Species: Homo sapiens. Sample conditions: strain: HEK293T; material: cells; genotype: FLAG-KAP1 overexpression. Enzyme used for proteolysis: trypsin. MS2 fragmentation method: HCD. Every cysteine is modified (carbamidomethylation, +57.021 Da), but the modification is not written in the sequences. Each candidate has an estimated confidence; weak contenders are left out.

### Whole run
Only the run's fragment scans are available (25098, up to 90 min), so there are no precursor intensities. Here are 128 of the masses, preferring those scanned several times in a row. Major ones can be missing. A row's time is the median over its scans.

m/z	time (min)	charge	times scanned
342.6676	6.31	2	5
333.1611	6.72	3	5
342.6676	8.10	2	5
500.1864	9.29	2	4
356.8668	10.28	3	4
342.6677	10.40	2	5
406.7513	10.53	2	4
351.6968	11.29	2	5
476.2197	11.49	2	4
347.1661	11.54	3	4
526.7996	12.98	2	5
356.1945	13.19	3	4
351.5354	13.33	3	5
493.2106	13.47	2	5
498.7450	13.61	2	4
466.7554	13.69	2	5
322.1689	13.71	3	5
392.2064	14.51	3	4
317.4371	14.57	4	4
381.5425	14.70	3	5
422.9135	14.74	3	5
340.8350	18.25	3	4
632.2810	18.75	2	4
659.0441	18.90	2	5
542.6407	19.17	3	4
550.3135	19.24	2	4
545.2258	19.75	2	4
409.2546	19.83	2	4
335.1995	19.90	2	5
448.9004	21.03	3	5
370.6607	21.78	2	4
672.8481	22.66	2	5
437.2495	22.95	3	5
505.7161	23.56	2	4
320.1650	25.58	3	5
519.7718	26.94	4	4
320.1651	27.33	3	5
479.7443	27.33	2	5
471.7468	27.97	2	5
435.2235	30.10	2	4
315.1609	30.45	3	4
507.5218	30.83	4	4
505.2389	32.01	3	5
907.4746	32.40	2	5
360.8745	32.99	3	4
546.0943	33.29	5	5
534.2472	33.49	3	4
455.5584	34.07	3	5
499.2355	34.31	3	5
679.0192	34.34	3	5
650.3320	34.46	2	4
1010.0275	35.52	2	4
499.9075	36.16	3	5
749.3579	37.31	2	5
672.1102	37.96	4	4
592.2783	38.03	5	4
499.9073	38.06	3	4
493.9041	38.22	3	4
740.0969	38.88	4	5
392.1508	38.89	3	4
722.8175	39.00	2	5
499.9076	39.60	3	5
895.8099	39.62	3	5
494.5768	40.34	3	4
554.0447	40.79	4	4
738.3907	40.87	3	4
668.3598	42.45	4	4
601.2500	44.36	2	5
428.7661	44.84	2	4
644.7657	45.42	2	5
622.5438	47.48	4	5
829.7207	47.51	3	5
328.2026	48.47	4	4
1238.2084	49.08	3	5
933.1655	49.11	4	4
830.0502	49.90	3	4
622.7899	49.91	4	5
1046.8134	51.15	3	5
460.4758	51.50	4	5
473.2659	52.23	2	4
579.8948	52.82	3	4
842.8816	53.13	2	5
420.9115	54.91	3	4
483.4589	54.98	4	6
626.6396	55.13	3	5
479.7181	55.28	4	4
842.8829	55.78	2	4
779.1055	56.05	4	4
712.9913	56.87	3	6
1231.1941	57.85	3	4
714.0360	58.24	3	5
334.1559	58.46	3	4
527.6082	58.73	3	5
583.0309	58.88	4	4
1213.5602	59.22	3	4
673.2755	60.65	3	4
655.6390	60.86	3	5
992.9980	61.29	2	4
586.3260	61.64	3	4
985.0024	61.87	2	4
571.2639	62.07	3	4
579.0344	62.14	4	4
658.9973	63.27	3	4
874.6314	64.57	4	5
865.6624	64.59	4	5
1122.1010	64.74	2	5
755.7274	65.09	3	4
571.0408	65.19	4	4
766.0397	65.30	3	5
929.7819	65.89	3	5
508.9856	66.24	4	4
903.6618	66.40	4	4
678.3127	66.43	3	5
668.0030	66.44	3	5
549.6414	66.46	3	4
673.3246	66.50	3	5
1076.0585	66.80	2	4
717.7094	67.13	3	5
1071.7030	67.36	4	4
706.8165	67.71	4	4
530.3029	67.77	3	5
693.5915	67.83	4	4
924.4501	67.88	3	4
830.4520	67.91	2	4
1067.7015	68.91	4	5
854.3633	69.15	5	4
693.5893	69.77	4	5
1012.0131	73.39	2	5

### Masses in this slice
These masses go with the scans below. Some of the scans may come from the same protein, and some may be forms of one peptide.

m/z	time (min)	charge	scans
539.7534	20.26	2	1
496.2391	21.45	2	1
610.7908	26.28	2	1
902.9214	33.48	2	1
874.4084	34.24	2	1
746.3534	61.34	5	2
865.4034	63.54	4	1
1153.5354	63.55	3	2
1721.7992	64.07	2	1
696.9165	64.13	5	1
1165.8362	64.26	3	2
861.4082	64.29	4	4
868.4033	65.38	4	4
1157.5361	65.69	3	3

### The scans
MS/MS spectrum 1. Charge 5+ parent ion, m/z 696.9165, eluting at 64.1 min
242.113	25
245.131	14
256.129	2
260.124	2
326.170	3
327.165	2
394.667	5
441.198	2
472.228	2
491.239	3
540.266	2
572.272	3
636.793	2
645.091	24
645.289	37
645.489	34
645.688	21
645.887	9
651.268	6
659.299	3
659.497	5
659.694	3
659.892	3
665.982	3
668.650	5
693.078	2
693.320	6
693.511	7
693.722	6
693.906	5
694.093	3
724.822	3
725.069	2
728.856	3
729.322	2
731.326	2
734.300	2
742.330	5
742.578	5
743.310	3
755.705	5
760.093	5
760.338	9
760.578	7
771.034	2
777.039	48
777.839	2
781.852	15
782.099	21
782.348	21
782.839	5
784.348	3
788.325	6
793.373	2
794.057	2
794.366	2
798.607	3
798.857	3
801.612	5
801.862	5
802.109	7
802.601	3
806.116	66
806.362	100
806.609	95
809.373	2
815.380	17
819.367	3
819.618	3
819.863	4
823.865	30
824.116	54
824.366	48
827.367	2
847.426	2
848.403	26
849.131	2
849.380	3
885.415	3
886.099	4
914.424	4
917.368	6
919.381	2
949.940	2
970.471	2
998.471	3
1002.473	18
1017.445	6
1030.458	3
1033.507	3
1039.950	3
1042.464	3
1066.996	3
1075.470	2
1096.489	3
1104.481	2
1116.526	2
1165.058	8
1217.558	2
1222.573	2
Top candidate: no reliable match

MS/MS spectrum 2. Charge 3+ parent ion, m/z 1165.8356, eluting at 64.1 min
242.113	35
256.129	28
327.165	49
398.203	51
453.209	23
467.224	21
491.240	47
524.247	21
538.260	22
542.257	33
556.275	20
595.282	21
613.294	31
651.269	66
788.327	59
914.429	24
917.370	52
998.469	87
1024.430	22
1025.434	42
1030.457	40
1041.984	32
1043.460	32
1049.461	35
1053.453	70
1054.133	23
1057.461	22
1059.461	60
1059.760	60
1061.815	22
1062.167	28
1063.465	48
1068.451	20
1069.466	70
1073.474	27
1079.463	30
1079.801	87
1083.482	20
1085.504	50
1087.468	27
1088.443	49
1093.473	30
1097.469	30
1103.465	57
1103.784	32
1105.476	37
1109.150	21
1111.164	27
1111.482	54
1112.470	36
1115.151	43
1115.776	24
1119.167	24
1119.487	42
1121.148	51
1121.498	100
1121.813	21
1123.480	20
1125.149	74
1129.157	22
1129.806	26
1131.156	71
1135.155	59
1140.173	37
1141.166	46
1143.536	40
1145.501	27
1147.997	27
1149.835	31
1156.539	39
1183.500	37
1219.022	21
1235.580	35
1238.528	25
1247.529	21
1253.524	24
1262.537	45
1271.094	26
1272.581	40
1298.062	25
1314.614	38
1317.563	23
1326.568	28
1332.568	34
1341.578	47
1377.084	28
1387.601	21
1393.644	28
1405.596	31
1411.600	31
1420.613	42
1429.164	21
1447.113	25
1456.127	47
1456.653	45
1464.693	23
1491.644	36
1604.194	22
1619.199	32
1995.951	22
Top candidate: no confident match

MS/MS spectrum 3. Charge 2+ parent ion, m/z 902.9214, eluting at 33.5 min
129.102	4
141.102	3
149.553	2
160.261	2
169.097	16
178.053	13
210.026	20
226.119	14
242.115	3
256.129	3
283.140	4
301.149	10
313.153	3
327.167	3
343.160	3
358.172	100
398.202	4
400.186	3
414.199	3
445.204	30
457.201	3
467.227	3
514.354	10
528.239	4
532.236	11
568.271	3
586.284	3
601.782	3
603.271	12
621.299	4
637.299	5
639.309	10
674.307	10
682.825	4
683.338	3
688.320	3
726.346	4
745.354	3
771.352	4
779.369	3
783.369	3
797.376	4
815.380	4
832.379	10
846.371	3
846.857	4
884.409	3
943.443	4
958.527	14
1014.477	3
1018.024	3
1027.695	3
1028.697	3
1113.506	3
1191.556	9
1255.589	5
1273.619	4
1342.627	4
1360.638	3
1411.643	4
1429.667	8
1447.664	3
Top candidate: STAPSAAASASASAAASSPAGGG (fairly high, 90%)
Peak assignments: 358.172 y5; 445.204 y6; 532.236 y7; 603.271 y8; 674.307 y9; 745.354 y10; 832.379 y11; 586.284 b7; 815.380 b10; 1273.619 b16; 1360.638 b17; 1447.664 b18; 242.115 b3-H2O; 568.271 b7-H2O; 639.309 b8-H2O; 726.346 b9-H2O; 797.376 b10-H2O; 884.409 b11-H2O; 1113.506 b14-H2O; 1255.589 b16-H2O; 1342.627 b17-H2O; 1429.667 b18-H2O; 141.102 internal AP-CO; 169.097 internal AP; 226.119 internal PAG; 256.129 internal APS; 283.140 internal PAGG; 301.149 internal SAAA; 327.167 internal APSA; 343.160 internal ASSP; 398.202 internal PSAAA

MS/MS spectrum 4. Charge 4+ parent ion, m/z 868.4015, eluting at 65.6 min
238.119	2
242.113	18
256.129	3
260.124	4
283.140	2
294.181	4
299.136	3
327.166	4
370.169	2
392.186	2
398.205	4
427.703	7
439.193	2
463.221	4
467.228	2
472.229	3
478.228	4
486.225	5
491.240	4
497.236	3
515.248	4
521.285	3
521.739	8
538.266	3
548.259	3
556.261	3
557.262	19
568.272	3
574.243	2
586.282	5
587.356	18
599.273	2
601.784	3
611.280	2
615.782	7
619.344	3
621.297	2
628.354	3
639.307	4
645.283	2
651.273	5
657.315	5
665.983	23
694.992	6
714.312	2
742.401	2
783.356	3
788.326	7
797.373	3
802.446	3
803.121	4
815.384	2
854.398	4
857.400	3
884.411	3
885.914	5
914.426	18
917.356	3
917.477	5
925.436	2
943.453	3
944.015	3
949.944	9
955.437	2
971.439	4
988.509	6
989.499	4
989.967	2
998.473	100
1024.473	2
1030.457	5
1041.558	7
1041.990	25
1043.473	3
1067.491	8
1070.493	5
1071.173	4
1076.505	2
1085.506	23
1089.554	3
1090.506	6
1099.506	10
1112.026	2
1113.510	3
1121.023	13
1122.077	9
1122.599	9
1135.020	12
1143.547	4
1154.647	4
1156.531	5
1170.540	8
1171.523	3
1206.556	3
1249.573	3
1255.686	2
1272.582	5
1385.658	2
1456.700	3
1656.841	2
Top candidate: STAPSAAASASASAAAS[Formyl]SPAGGGAEALELLEHCGVCR (low, 55%); STAPSAAASASAS[Formyl]AAASSPAGGGAEALELLEHCGVCR (very low, 20%)
Same sequence; the site is what is uncertain.
Peak assignments for the first candidate: 491.240 y4; 651.273 y5; 788.326 y6; 1030.457 y8; 1143.547 y9; 1272.582 y10; 1385.658 y11; 1456.700 y12; 857.400 y15^2; 885.914 y16^2; 914.426 y17^2; 949.944 y18^2; 998.473 y19^2; 665.983 y19^3; 1041.990 y20^2; 694.992 y20^3; 1099.506 y21^2; 1135.020 y22^2; 1170.540 y23^2; 1249.573 y25^2; 1071.173 y34^3; 260.124 b3; 515.248 b6; 586.282 b7; 657.315 b8; 815.384 b10; 989.967 y19-NH3^2; 1090.506 y21-H2O^2; 242.113 b3-H2O; 497.236 b6-H2O; 568.272 b7-H2O; 639.307 b8-H2O; 797.373 b10-H2O; 884.411 b11-H2O; 955.437 b12-H2O; 1113.510 b14-H2O; 238.119 internal APS-H2O; 256.129 internal APS; 283.140 internal PAGG; 327.166 internal APSA; 398.205 internal PSAAA

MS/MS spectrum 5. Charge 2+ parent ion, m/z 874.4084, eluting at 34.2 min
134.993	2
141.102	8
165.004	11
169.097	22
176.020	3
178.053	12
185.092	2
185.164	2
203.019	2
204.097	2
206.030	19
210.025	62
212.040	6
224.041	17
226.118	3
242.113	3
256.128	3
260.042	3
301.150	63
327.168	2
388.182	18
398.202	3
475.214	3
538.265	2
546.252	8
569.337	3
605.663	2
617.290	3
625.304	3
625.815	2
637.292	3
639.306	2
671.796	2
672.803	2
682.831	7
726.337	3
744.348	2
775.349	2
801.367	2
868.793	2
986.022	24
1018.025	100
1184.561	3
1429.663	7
Against scan 3, the neutral mass is about 57.03 Da lighter. Moved by the same mass: that scan's y5 to 301.150 (y4 here), y6 to 388.182 (y5 here), y7 to 475.214 (y6 here), y8 to 546.252 (y7 here), y9 to 617.290 (y8 here).
Top candidate: STAPSAAASASASAAASSPAGG (fairly high, 90%)
Peak assignments: 204.097 y3; 301.150 y4; 388.182 y5; 475.214 y6; 546.252 y7; 617.290 y8; 775.349 y10; 744.348 b9; 242.113 b3-H2O; 639.306 b8-H2O; 726.337 b9-H2O; 1184.561 b15-H2O; 1429.663 b18-H2O; 226.118 internal PAG; 256.128 internal APS; 327.168 internal APSA; 398.202 internal PSAAA

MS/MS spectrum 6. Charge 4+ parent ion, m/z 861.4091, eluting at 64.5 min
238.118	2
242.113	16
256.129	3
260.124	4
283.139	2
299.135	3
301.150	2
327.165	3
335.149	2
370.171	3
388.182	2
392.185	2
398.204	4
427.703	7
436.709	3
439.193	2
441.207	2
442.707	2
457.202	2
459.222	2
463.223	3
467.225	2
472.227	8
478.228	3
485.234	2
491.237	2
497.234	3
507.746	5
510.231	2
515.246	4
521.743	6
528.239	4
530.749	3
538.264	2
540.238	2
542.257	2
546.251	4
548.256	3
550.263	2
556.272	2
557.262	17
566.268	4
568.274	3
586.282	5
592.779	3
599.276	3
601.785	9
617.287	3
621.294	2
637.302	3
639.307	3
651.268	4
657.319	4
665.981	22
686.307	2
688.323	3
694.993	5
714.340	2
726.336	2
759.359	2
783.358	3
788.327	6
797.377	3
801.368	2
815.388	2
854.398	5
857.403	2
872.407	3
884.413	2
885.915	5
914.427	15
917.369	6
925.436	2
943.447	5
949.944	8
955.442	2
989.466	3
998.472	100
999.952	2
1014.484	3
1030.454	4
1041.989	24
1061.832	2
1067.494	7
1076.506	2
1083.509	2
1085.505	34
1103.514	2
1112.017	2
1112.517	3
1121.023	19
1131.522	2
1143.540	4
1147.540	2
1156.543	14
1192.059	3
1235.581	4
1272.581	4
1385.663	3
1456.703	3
Top candidate: STAPSAAASASASAAASSPAGGGAEALELLEHCGVCR (high, 99%)
Peak assignments: 335.149 y2; 491.237 y4; 651.268 y5; 788.327 y6; 917.369 y7; 1030.454 y8; 1143.540 y9; 1272.581 y10; 1385.663 y11; 1456.703 y12; 857.403 y15^2; 885.915 y16^2; 914.427 y17^2; 949.944 y18^2; 998.472 y19^2; 665.981 y19^3; 1041.989 y20^2; 694.993 y20^3; 1085.505 y21^2; 1121.023 y22^2; 1156.543 y23^2; 1192.059 y24^2; 1235.581 y25^2; 1061.832 y34^3; 260.124 b3; 515.246 b6; 586.282 b7; 657.319 b8; 815.388 b10; 1131.522 b14; 989.466 y19-H2O^2; 1076.506 y21-H2O^2; 1112.017 y22-H2O^2; 1112.517 y22-NH3^2; 1147.540 y23-H2O^2; 242.113 b3-H2O; 497.234 b6-H2O; 568.274 b7-H2O; 639.307 b8-H2O; 726.336 b9-H2O; 797.377 b10-H2O; 884.413 b11-H2O; 955.442 b12-H2O; 238.118 internal APS-H2O; 256.129 internal APS; 283.139 internal PAGG; 301.150 internal SAAA; 327.165 internal APSA; 398.204 internal PSAAA; 485.234 internal PSAAAS

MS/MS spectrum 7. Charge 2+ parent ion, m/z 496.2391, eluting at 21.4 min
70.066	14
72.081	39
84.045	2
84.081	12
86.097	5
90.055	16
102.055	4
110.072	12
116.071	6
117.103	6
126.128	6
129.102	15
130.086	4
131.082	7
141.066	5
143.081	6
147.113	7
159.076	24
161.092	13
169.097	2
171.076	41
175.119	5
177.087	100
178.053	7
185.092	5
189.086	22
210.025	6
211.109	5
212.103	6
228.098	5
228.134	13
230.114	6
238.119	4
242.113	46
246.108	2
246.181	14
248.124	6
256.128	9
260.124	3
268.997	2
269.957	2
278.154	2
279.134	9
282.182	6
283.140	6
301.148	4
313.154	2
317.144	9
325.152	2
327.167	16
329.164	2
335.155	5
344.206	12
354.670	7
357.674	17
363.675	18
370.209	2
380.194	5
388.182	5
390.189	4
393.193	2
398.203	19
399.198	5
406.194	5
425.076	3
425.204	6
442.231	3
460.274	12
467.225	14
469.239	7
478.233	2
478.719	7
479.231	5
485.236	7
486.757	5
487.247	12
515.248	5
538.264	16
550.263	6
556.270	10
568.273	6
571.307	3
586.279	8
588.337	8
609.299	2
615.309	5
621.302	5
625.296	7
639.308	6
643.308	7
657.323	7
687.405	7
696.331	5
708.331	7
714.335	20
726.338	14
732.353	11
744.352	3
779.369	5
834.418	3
Compared with scan 6, this peptide measures about 2451.14 Da lighter. Recurring here: scan 6's b3, b6, b7 and b8.
Top candidate: STAPSAAASASA (high, 99%)
Peak assignments: 90.055 y1; 177.087 y2; 248.124 y3; 335.155 y4; 406.194 y5; 732.353 y9; 189.086 b2; 260.124 b3; 515.248 b6; 586.279 b7; 657.323 b8; 744.352 b9; 159.076 y2-H2O; 230.114 y3-H2O; 317.144 y4-H2O; 388.182 y5-H2O; 714.335 y9-H2O; 171.076 b2-H2O; 242.113 b3-H2O; 568.273 b7-H2O; 639.308 b8-H2O; 726.338 b9-H2O; 161.092 a2; 487.247 a6; 143.081 internal AA; 169.097 internal AP; 185.092 internal PS; 228.098 internal SAS-H2O; 238.119 internal APS-H2O; 246.108 internal SAS; 256.128 internal APS; 301.148 internal SAAA; 327.167 internal APSA; 398.203 internal PSAAA; 485.236 internal PSAAAS; 70.066 P immonium

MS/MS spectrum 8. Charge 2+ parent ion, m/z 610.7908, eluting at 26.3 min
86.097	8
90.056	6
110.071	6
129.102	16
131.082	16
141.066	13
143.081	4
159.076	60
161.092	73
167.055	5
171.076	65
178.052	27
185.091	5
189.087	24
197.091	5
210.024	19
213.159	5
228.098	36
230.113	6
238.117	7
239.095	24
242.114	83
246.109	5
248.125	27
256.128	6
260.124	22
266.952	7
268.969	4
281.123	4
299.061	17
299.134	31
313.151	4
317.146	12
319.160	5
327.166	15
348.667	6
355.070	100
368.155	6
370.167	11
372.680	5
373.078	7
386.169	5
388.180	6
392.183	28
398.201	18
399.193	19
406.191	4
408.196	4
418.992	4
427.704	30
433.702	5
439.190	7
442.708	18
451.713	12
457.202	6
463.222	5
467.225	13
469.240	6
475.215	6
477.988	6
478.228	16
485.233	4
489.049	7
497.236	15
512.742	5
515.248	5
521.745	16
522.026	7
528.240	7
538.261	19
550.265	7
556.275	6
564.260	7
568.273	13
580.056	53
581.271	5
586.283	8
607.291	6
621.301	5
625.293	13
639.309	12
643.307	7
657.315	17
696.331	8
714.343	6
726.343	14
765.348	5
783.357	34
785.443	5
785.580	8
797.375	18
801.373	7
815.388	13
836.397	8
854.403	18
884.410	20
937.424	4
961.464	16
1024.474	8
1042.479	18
Compared with scan 7, this peptide measures about 229.10 Da heavier. The peaks in common include scan 7's b2, b3, b6, b7, b8 and y1. Shifted by that mass: scan 7's y2 to 406.191 (y5 here), y4 to 564.260 (y7 here), y9 to 961.464 (y12 here).
Top candidate: STAPSAAASASASAA (high, 99%)
Peak assignments: 90.056 y1; 161.092 y2; 248.125 y3; 319.160 y4; 406.191 y5; 564.260 y7; 961.464 y12; 189.087 b2; 260.124 b3; 515.248 b6; 586.283 b7; 657.315 b8; 815.388 b10; 143.081 y2-H2O; 230.113 y3-H2O; 388.180 y5-H2O; 171.076 b2-H2O; 242.114 b3-H2O; 497.236 b6-H2O; 568.273 b7-H2O; 639.309 b8-H2O; 726.343 b9-H2O; 797.375 b10-H2O; 884.410 b11-H2O; 1042.479 b13-H2O; 228.098 internal SAS-H2O; 238.117 internal APS-H2O; 246.109 internal SAS; 256.128 internal APS; 317.146 internal ASAS; 327.166 internal APSA; 398.201 internal PSAAA; 485.233 internal PSAAAS

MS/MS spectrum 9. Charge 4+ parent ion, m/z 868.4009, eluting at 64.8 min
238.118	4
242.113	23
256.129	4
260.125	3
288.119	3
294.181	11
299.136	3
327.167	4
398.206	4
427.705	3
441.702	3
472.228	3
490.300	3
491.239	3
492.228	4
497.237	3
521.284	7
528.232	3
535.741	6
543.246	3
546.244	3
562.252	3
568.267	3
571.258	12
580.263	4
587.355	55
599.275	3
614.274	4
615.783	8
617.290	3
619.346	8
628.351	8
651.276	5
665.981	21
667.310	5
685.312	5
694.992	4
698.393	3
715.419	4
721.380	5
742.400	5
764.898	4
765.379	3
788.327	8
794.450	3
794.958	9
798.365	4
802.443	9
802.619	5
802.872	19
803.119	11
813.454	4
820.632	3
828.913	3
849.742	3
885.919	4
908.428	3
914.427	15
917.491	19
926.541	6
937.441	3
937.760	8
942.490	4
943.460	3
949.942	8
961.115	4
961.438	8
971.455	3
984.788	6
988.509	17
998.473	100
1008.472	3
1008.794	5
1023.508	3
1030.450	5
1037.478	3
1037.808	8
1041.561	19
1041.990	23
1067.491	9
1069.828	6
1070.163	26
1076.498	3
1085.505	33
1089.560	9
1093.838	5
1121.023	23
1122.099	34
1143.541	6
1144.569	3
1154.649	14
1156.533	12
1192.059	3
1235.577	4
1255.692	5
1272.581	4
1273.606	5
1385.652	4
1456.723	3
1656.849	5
Against scan 6, the neutral mass is about 27.97 Da heavier. Recurring here: that scan's y19^3, y20^2, y20^3, y21^2, y22^2, y23^2, y24^2 and y25^2.
Top candidate: STAPS[Formyl]AAASASASAAASSPAGGGAEALELLEHCGVCR (low, 60%); S[Formyl]TAPSAAASASASAAASSPAGGGAEALELLEHCGVCR (very low, 5%); ST[Formyl]APSAAASASASAAASSPAGGGAEALELLEHCGVCR (very low, 5%)
Same sequence; the site is what is uncertain.
Peak assignments for the first candidate: 491.239 y4; 651.276 y5; 788.327 y6; 1030.450 y8; 1143.541 y9; 1272.581 y10; 1385.652 y11; 1456.723 y12; 885.919 y16^2; 914.427 y17^2; 949.942 y18^2; 998.473 y19^2; 665.981 y19^3; 1041.990 y20^2; 694.992 y20^3; 1085.505 y21^2; 1121.023 y22^2; 1156.533 y23^2; 1192.059 y24^2; 1235.577 y25^2; 260.125 b3; 543.246 b6; 614.274 b7; 685.312 b8; 1076.498 y21-H2O^2; 242.113 b3-H2O; 667.310 b8-H2O; 238.118 internal SPA-H2O; 256.129 internal SPA

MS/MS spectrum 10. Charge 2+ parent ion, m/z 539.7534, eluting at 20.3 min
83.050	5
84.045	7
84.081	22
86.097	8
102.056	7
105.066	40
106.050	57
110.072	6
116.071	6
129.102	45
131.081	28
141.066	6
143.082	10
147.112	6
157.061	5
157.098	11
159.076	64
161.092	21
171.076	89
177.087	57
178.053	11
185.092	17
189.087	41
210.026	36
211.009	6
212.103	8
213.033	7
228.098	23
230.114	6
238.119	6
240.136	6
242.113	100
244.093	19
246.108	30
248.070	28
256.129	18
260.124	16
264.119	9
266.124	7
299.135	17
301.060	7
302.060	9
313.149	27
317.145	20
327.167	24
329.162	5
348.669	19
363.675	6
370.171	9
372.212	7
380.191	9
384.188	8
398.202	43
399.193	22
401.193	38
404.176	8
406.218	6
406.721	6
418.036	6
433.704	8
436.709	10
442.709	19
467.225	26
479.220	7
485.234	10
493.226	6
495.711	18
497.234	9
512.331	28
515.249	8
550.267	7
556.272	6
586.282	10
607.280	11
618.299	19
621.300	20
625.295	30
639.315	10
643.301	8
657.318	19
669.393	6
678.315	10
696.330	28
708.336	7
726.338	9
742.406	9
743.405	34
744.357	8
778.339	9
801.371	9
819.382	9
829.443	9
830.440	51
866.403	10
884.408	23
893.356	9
Compared with scan 7, this peptide measures about 87.03 Da heavier. Recurring here: scan 7's b2, b3, b6, b7, b8 and b9. Shifted by that mass: scan 7's y1 to 177.087 (y2 here), y2 to 264.119 (y3 here), y5 to 493.226 (y6 here), y9 to 819.382 (y10 here).
Top candidate: STAPSAAASASAS (high, 99%)
Peak assignments: 106.050 y1; 177.087 y2; 264.119 y3; 493.226 y6; 819.382 y10; 189.087 b2; 260.124 b3; 515.249 b6; 586.282 b7; 657.318 b8; 744.357 b9; 159.076 y2-H2O; 246.108 y3-H2O; 317.145 y4-H2O; 404.176 y5-H2O; 801.371 y10-H2O; 171.076 b2-H2O; 242.113 b3-H2O; 497.234 b6-H2O; 639.315 b8-H2O; 726.338 b9-H2O; 884.408 b11-H2O; 161.092 a2; 212.103 internal SAA-H2O; 230.114 internal SAA; 238.119 internal APS-H2O; 256.129 internal APS; 327.167 internal APSA; 398.202 internal PSAAA; 485.234 internal PSAAAS

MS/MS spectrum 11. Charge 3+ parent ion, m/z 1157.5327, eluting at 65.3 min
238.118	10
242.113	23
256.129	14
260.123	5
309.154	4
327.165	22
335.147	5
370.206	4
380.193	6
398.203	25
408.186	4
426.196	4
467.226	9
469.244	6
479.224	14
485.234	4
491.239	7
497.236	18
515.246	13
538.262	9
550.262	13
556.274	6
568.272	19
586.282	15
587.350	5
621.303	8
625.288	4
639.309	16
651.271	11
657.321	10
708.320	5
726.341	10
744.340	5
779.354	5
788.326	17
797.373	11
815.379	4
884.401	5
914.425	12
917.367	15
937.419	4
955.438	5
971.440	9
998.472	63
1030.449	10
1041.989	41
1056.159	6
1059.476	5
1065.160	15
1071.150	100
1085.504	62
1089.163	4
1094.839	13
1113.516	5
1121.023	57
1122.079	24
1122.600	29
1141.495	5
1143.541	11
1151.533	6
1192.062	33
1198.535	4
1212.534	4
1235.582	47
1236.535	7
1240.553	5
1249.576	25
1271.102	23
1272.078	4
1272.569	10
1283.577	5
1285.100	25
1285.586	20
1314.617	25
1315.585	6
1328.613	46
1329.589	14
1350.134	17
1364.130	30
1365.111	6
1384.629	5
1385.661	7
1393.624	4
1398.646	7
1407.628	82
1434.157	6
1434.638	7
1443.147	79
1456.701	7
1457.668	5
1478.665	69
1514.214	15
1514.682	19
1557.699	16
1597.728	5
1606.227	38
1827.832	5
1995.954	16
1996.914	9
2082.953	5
Compared with scan 6, the neutral mass is about 27.97 Da heavier. The peaks in common include scan 6's y11, y12, y17^2, y19^2, y20^2, y21^2, y22^2 and y24^2. Moved by the same mass, divided by the ion's charge: scan 6's y25^2 to 1249.576.
Top candidate: STAPSAAASASAS[Formyl]AAASSPAGGGAEALELLEHCGVCR (fairly high, 85%); STAPSAAASAS[Formyl]ASAAASSPAGGGAEALELLEHCGVCR (very low, 5%)
Same sequence; the site is what is uncertain.
Peak assignments for the first candidate: 335.147 y2; 491.239 y4; 651.271 y5; 788.326 y6; 917.367 y7; 1030.449 y8; 1143.541 y9; 1272.569 y10; 1385.661 y11; 1456.701 y12; 1827.832 y17; 914.425 y17^2; 1995.954 y19; 998.472 y19^2; 2082.953 y20; 1041.989 y20^2; 1085.504 y21^2; 1121.023 y22^2; 1192.062 y24^2; 1249.576 y25^2; 1285.100 y26^2; 1328.613 y27^2; 1364.130 y28^2; 1407.628 y29^2; 1443.147 y30^2; 1478.665 y31^2; 1514.214 y32^2; 1557.699 y33^2; 1606.227 y34^2; 1094.839 y35^3; 260.123 b3; 515.246 b6; 586.282 b7; 657.321 b8; 744.340 b9; 815.379 b10; 1240.553 y25-H2O^2; 1398.646 y29-H2O^2; 1434.157 y30-H2O^2; 1434.638 y30-NH3^2; 1597.728 y34-NH3^2; 242.113 b3-H2O; 426.196 b5-H2O; 497.236 b6-H2O; 568.272 b7-H2O; 639.309 b8-H2O; 726.341 b9-H2O; 797.373 b10-H2O; 884.401 b11-H2O; 955.438 b12-H2O; 1141.495 b14-H2O; 1212.534 b15-H2O; 1283.577 b16-H2O; 1457.668 b18-H2O; 1996.914 b25-H2O; 1151.533 precursor-H2O^3; 238.118 internal APS-H2O; 256.129 internal APS; 327.165 internal APSA; 380.193 internal LEH; 398.203 internal PSAAA; 485.234 internal PSAAAS

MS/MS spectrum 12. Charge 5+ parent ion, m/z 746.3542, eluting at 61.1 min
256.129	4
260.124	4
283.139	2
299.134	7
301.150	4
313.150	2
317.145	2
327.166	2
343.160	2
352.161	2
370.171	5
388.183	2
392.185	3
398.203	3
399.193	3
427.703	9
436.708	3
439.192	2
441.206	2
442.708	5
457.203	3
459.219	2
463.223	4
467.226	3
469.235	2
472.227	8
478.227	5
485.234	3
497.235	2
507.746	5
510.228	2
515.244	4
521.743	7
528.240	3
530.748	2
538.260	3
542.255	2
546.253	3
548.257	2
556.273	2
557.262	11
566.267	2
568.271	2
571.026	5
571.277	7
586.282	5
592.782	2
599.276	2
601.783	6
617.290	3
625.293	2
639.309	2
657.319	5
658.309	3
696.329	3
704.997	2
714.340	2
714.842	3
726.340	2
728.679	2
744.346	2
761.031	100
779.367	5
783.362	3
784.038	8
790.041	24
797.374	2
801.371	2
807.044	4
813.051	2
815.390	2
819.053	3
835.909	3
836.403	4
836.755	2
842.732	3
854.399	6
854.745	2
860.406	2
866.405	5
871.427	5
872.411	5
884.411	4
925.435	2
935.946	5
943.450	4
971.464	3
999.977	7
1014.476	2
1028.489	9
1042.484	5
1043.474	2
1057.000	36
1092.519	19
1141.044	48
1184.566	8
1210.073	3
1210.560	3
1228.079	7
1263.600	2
Against scan 6, the neutral mass is about 285.13 Da heavier. The peaks in common include that scan's b3, b6, b7, b8 and b10. Shifted by that mass, divided by the ion's charge: scan 6's y15^2 to 999.977 (y17^2 here), y16^2 to 1028.489 (y18^2 here), y17^2 to 1057.000 (y19^2 here), y18^2 to 1092.519 (y20^2 here), y19^2 to 1141.044 (y21^2 here).
Top candidate: STAPSAAASASASAAASSPAGGGAEALELLEHCGVCRER (high, 99%)
Peak assignments: 658.309 y10^2; 714.842 y11^2; 779.367 y12^2; 835.909 y13^2; 871.427 y14^2; 935.946 y15^2; 971.464 y16^2; 999.977 y17^2; 1028.489 y18^2; 1057.000 y19^2; 704.997 y19^3; 1092.519 y20^2; 728.679 y20^3; 1141.044 y21^2; 761.031 y21^3; 1184.566 y22^2; 790.041 y22^3; 1228.079 y23^2; 819.053 y23^3; 1263.600 y24^2; 842.732 y24^3; 866.405 y25^3; 260.124 b3; 515.244 b6; 586.282 b7; 657.319 b8; 744.346 b9; 815.390 b10; 528.240 y8-H2O^2; 497.235 b6-H2O; 568.271 b7-H2O; 639.309 b8-H2O; 726.340 b9-H2O; 797.374 b10-H2O; 884.411 b11-H2O; 1042.484 b13-H2O; 256.129 internal APS; 283.139 internal PAGG; 301.150 internal SAAA; 313.150 internal SPAG; 317.145 internal ASAS; 327.166 internal APSA; 343.160 internal ASSP; 398.203 internal PSAAA; 485.234 internal PSAAAS

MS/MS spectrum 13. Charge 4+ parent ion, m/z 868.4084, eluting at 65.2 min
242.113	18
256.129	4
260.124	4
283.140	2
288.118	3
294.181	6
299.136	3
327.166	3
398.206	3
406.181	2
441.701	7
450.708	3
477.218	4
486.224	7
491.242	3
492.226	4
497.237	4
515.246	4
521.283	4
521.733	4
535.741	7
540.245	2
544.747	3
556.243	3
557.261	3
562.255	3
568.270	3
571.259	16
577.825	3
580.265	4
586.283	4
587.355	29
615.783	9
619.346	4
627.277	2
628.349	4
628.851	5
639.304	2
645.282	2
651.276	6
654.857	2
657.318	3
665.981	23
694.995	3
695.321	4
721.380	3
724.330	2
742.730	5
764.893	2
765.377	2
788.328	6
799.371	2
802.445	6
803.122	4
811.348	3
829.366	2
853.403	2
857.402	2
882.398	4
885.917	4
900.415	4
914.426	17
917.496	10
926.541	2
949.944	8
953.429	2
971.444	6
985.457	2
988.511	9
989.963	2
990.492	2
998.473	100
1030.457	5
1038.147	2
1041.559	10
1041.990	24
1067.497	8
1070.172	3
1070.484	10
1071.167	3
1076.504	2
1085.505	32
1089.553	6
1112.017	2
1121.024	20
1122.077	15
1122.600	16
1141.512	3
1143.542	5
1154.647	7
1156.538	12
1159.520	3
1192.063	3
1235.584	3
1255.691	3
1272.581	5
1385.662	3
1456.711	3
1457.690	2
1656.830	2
Top candidate: STAPSAAAS[Formyl]ASASAAASSPAGGGAEALELLEHCGVCR (very low, 35%); STAPSAAASAS[Formyl]ASAAASSPAGGGAEALELLEHCGVCR (very low, 35%); STAPSAAASASAS[Formyl]AAASSPAGGGAEALELLEHCGVCR (very low, 15%)
Same sequence; the site is what is uncertain.
Peak assignments for the first candidate: 491.242 y4; 651.276 y5; 788.328 y6; 1030.457 y8; 1143.542 y9; 1272.581 y10; 1385.662 y11; 1456.711 y12; 857.402 y15^2; 885.917 y16^2; 914.426 y17^2; 949.944 y18^2; 998.473 y19^2; 665.981 y19^3; 1041.990 y20^2; 694.995 y20^3; 1085.505 y21^2; 1121.024 y22^2; 1156.538 y23^2; 1192.063 y24^2; 1235.584 y25^2; 900.415 y28^3; 1071.167 y34^3; 260.124 b3; 515.246 b6; 586.283 b7; 657.318 b8; 1159.520 b14; 989.963 y19-NH3^2; 1076.504 y21-H2O^2; 1112.017 y22-H2O^2; 242.113 b3-H2O; 497.237 b6-H2O; 568.270 b7-H2O; 639.304 b8-H2O; 1070.484 b13-H2O; 1141.512 b14-H2O; 256.129 internal APS; 283.140 internal PAGG; 327.166 internal APSA; 398.206 internal PSAAA

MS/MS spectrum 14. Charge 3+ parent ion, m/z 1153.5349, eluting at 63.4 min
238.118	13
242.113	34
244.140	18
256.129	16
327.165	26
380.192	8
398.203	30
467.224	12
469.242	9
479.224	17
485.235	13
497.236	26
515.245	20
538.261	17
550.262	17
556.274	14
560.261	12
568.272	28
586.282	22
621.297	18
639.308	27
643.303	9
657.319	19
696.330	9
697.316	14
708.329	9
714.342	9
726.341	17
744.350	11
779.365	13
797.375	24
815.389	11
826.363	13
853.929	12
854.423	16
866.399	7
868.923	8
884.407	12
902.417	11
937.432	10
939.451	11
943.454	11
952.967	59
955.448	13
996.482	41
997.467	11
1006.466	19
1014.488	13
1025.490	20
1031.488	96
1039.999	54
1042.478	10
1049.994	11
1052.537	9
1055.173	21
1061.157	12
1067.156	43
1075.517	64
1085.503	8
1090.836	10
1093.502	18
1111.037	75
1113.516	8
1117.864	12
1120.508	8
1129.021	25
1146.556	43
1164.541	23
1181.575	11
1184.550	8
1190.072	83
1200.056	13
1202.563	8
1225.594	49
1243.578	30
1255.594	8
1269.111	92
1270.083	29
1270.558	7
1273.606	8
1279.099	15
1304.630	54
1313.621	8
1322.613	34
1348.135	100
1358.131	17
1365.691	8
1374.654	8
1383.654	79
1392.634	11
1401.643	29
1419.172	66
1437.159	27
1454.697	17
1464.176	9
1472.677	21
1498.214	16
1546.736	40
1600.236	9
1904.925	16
Top candidate: STAPSAAASASASAAASSPAGGGAEALELLEH[Oxidation]CGVCR (very low, 20%); STAPSAAASASASAAASSP[Oxidation]AGGGAEALELLEHCGVCR (very low, 15%)
Same sequence; the site is what is uncertain.
Peak assignments for the first candidate: 1401.643 y11; 1472.677 y12; 1006.466 y19^2; 1049.994 y20^2; 1093.502 y21^2; 1129.021 y22^2; 1164.541 y23^2; 1200.056 y24^2; 1243.578 y25^2; 1279.099 y26^2; 1322.613 y27^2; 1358.131 y28^2; 1437.159 y30^2; 1600.236 y34^2; 1067.156 y34^3; 1090.836 y35^3; 515.245 b6; 586.282 b7; 657.319 b8; 744.350 b9; 815.389 b10; 902.417 b11; 1202.563 b15; 1273.606 b16; 1270.558 y10-H2O; 1383.654 y11-H2O; 1454.697 y12-H2O; 997.467 y19-H2O^2; 1120.508 y22-NH3^2; 1270.083 y26-H2O^2; 1313.621 y27-H2O^2; 1392.634 y29-H2O^2; 1464.176 y31-NH3^2; 242.113 b3-H2O; 497.236 b6-H2O; 568.272 b7-H2O; 639.308 b8-H2O; 726.341 b9-H2O; 797.375 b10-H2O; 884.407 b11-H2O; 955.448 b12-H2O; 1042.478 b13-H2O; 1113.516 b14-H2O; 1184.550 b15-H2O; 1255.594 b16-H2O; 238.118 internal APS-H2O; 256.129 internal APS; 327.165 internal APSA; 398.203 internal PSAAA; 485.235 internal PSAAAS

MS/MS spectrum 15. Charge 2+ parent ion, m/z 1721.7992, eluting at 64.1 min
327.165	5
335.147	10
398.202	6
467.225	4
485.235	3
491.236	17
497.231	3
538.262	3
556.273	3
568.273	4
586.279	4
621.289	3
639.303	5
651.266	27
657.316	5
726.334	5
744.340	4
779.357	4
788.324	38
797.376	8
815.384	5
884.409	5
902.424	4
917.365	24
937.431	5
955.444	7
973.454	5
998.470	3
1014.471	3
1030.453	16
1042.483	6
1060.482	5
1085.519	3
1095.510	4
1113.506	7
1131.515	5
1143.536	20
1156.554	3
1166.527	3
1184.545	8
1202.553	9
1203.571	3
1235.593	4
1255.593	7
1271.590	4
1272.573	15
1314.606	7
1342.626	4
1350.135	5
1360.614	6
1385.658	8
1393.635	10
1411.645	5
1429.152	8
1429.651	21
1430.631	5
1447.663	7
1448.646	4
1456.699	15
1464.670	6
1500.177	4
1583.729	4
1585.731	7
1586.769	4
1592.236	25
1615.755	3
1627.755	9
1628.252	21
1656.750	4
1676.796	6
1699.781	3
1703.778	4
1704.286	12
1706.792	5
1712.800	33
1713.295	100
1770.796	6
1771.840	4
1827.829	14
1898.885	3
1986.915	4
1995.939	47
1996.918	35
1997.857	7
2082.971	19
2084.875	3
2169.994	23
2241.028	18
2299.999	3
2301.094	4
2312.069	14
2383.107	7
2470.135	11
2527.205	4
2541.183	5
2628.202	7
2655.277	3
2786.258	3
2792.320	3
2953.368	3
The same neutral mass as scan 6, in a different charge state and at about the same time. Shared peaks include scan 6's y7, y8, y9, y10, y11, y12, y19^2 and y23^2.
Top candidate: STAPSAAASASASAAASSPAGGGAEALELLEHCGVCR (high, 99%)
Peak assignments: 335.147 y2; 491.236 y4; 651.266 y5; 788.324 y6; 917.365 y7; 1030.453 y8; 1143.536 y9; 1272.573 y10; 1385.658 y11; 1456.699 y12; 1585.731 y13; 1770.796 y16; 1827.829 y17; 1898.885 y18; 1995.939 y19; 998.470 y19^2; 2082.971 y20; 2169.994 y21; 2241.028 y22; 2312.069 y23; 1156.554 y23^2; 2383.107 y24; 2470.135 y25; 2541.183 y26; 2628.202 y27; 1314.606 y27^2; 1350.135 y28^2; 2786.258 y29; 1393.635 y29^2; 1429.152 y30^2; 1464.670 y31^2; 1500.177 y32^2; 1592.236 y34^2; 1627.755 y35^2; 586.279 b7; 657.316 b8; 744.340 b9; 815.384 b10; 902.424 b11; 973.454 b12; 1060.482 b13; 1131.515 b14; 1202.553 b15; 1360.614 b17; 1447.663 b18; 1615.755 b20; 1986.915 b25; 2655.277 b31; 2792.320 b32; 1583.729 y34-NH3^2; 497.231 b6-H2O; 568.273 b7-H2O; 639.303 b8-H2O; 726.334 b9-H2O; 797.376 b10-H2O; 884.409 b11-H2O; 955.444 b12-H2O; 1042.483 b13-H2O; 1113.506 b14-H2O; 1184.545 b15-H2O; 1255.593 b16-H2O; 1342.626 b17-H2O; 1429.651 b18-H2O; 1712.800 precursor-H2O^2; 1713.295 precursor-NH3^2; 327.165 internal APSA; 398.202 internal PSAAA; 485.235 internal PSAAAS; 1628.252 y35^2+i

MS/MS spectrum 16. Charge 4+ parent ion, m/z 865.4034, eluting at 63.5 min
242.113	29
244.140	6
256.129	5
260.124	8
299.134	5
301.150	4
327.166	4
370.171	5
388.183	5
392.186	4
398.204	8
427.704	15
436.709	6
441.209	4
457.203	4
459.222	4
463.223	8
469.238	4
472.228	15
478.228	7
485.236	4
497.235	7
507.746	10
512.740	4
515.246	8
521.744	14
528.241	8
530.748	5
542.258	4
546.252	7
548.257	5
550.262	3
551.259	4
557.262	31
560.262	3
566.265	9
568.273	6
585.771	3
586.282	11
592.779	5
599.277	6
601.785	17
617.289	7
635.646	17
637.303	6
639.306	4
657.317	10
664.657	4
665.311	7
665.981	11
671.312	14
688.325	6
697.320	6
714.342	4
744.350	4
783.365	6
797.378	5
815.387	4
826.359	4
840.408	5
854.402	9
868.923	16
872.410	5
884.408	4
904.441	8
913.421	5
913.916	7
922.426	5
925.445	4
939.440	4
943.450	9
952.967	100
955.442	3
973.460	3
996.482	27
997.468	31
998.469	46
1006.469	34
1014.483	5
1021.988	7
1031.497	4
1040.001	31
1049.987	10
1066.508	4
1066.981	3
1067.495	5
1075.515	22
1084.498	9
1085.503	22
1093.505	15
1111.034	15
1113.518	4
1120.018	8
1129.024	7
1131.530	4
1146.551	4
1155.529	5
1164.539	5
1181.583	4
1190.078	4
Top candidate: STAPSAAASASASAAASSPAGGGAEALELLEH[Oxidation]CGVCR (very low, 30%)
Peak assignments: 922.426 y17^2; 1006.469 y19^2; 671.312 y19^3; 1049.987 y20^2; 1093.505 y21^2; 1129.024 y22^2; 1164.539 y23^2; 260.124 b3; 515.246 b6; 586.282 b7; 657.317 b8; 744.350 b9; 815.387 b10; 973.460 b12; 1131.530 b14; 913.421 y17-H2O^2; 913.916 y17-NH3^2; 997.468 y19-H2O^2; 1084.498 y21-H2O^2; 1120.018 y22-H2O^2; 1155.529 y23-H2O^2; 242.113 b3-H2O; 497.235 b6-H2O; 568.273 b7-H2O; 639.306 b8-H2O; 797.378 b10-H2O; 884.408 b11-H2O; 955.442 b12-H2O; 1113.518 b14-H2O; 256.129 internal APS; 301.150 internal SAAA; 327.166 internal APSA; 398.204 internal PSAAA; 485.236 internal PSAAAS

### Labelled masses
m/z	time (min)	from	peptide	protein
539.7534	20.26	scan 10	STAPSAAASASAS	TRIM28
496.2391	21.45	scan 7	STAPSAAASASA	TRIM28
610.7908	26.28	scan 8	STAPSAAASASASAA	TRIM28
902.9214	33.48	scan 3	STAPSAAASASASAAASSPAGGG	TRIM28
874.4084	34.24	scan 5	STAPSAAASASASAAASSPAGG	TRIM28
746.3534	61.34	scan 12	STAPSAAASASASAAASSPAGGGAEALELLEHCGVCRER	TRIM28
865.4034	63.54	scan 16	STAPSAAASASASAAASSPAGGGAEALELLEH[Oxidation]CGVCR (only a guess)	TRIM28, if the peptide is right
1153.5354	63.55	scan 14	STAPSAAASASASAAASSPAGGGAEALELLEH[Oxidation]CGVCR (only a guess)	TRIM28, if the peptide is right
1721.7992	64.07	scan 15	STAPSAAASASASAAASSPAGGGAEALELLEHCGVCR	TRIM28
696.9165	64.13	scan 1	not assigned	-
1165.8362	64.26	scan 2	not assigned	-
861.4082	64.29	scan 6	STAPSAAASASASAAASSPAGGGAEALELLEHCGVCR	TRIM28
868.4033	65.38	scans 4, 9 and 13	STAPS[Formyl]AAASASASAAASSPAGGGAEALELLEHCGVCR (uncertain)	TRIM28, if the peptide is right
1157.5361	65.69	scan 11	STAPSAAASASAS[Formyl]AAASSPAGGGAEALELLEHCGVCR (site uncertain)	TRIM28

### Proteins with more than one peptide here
- Scans 3, 5, 6, 7, 8, 10, 11, 12, 13 and 15: 7 peptides of Transcription intermediary factor 1-beta (TRIM28, Q13263). These scans cover residues 33-71 of its 835 residues. Scans 4, 9, 14 and 16 may belong here too.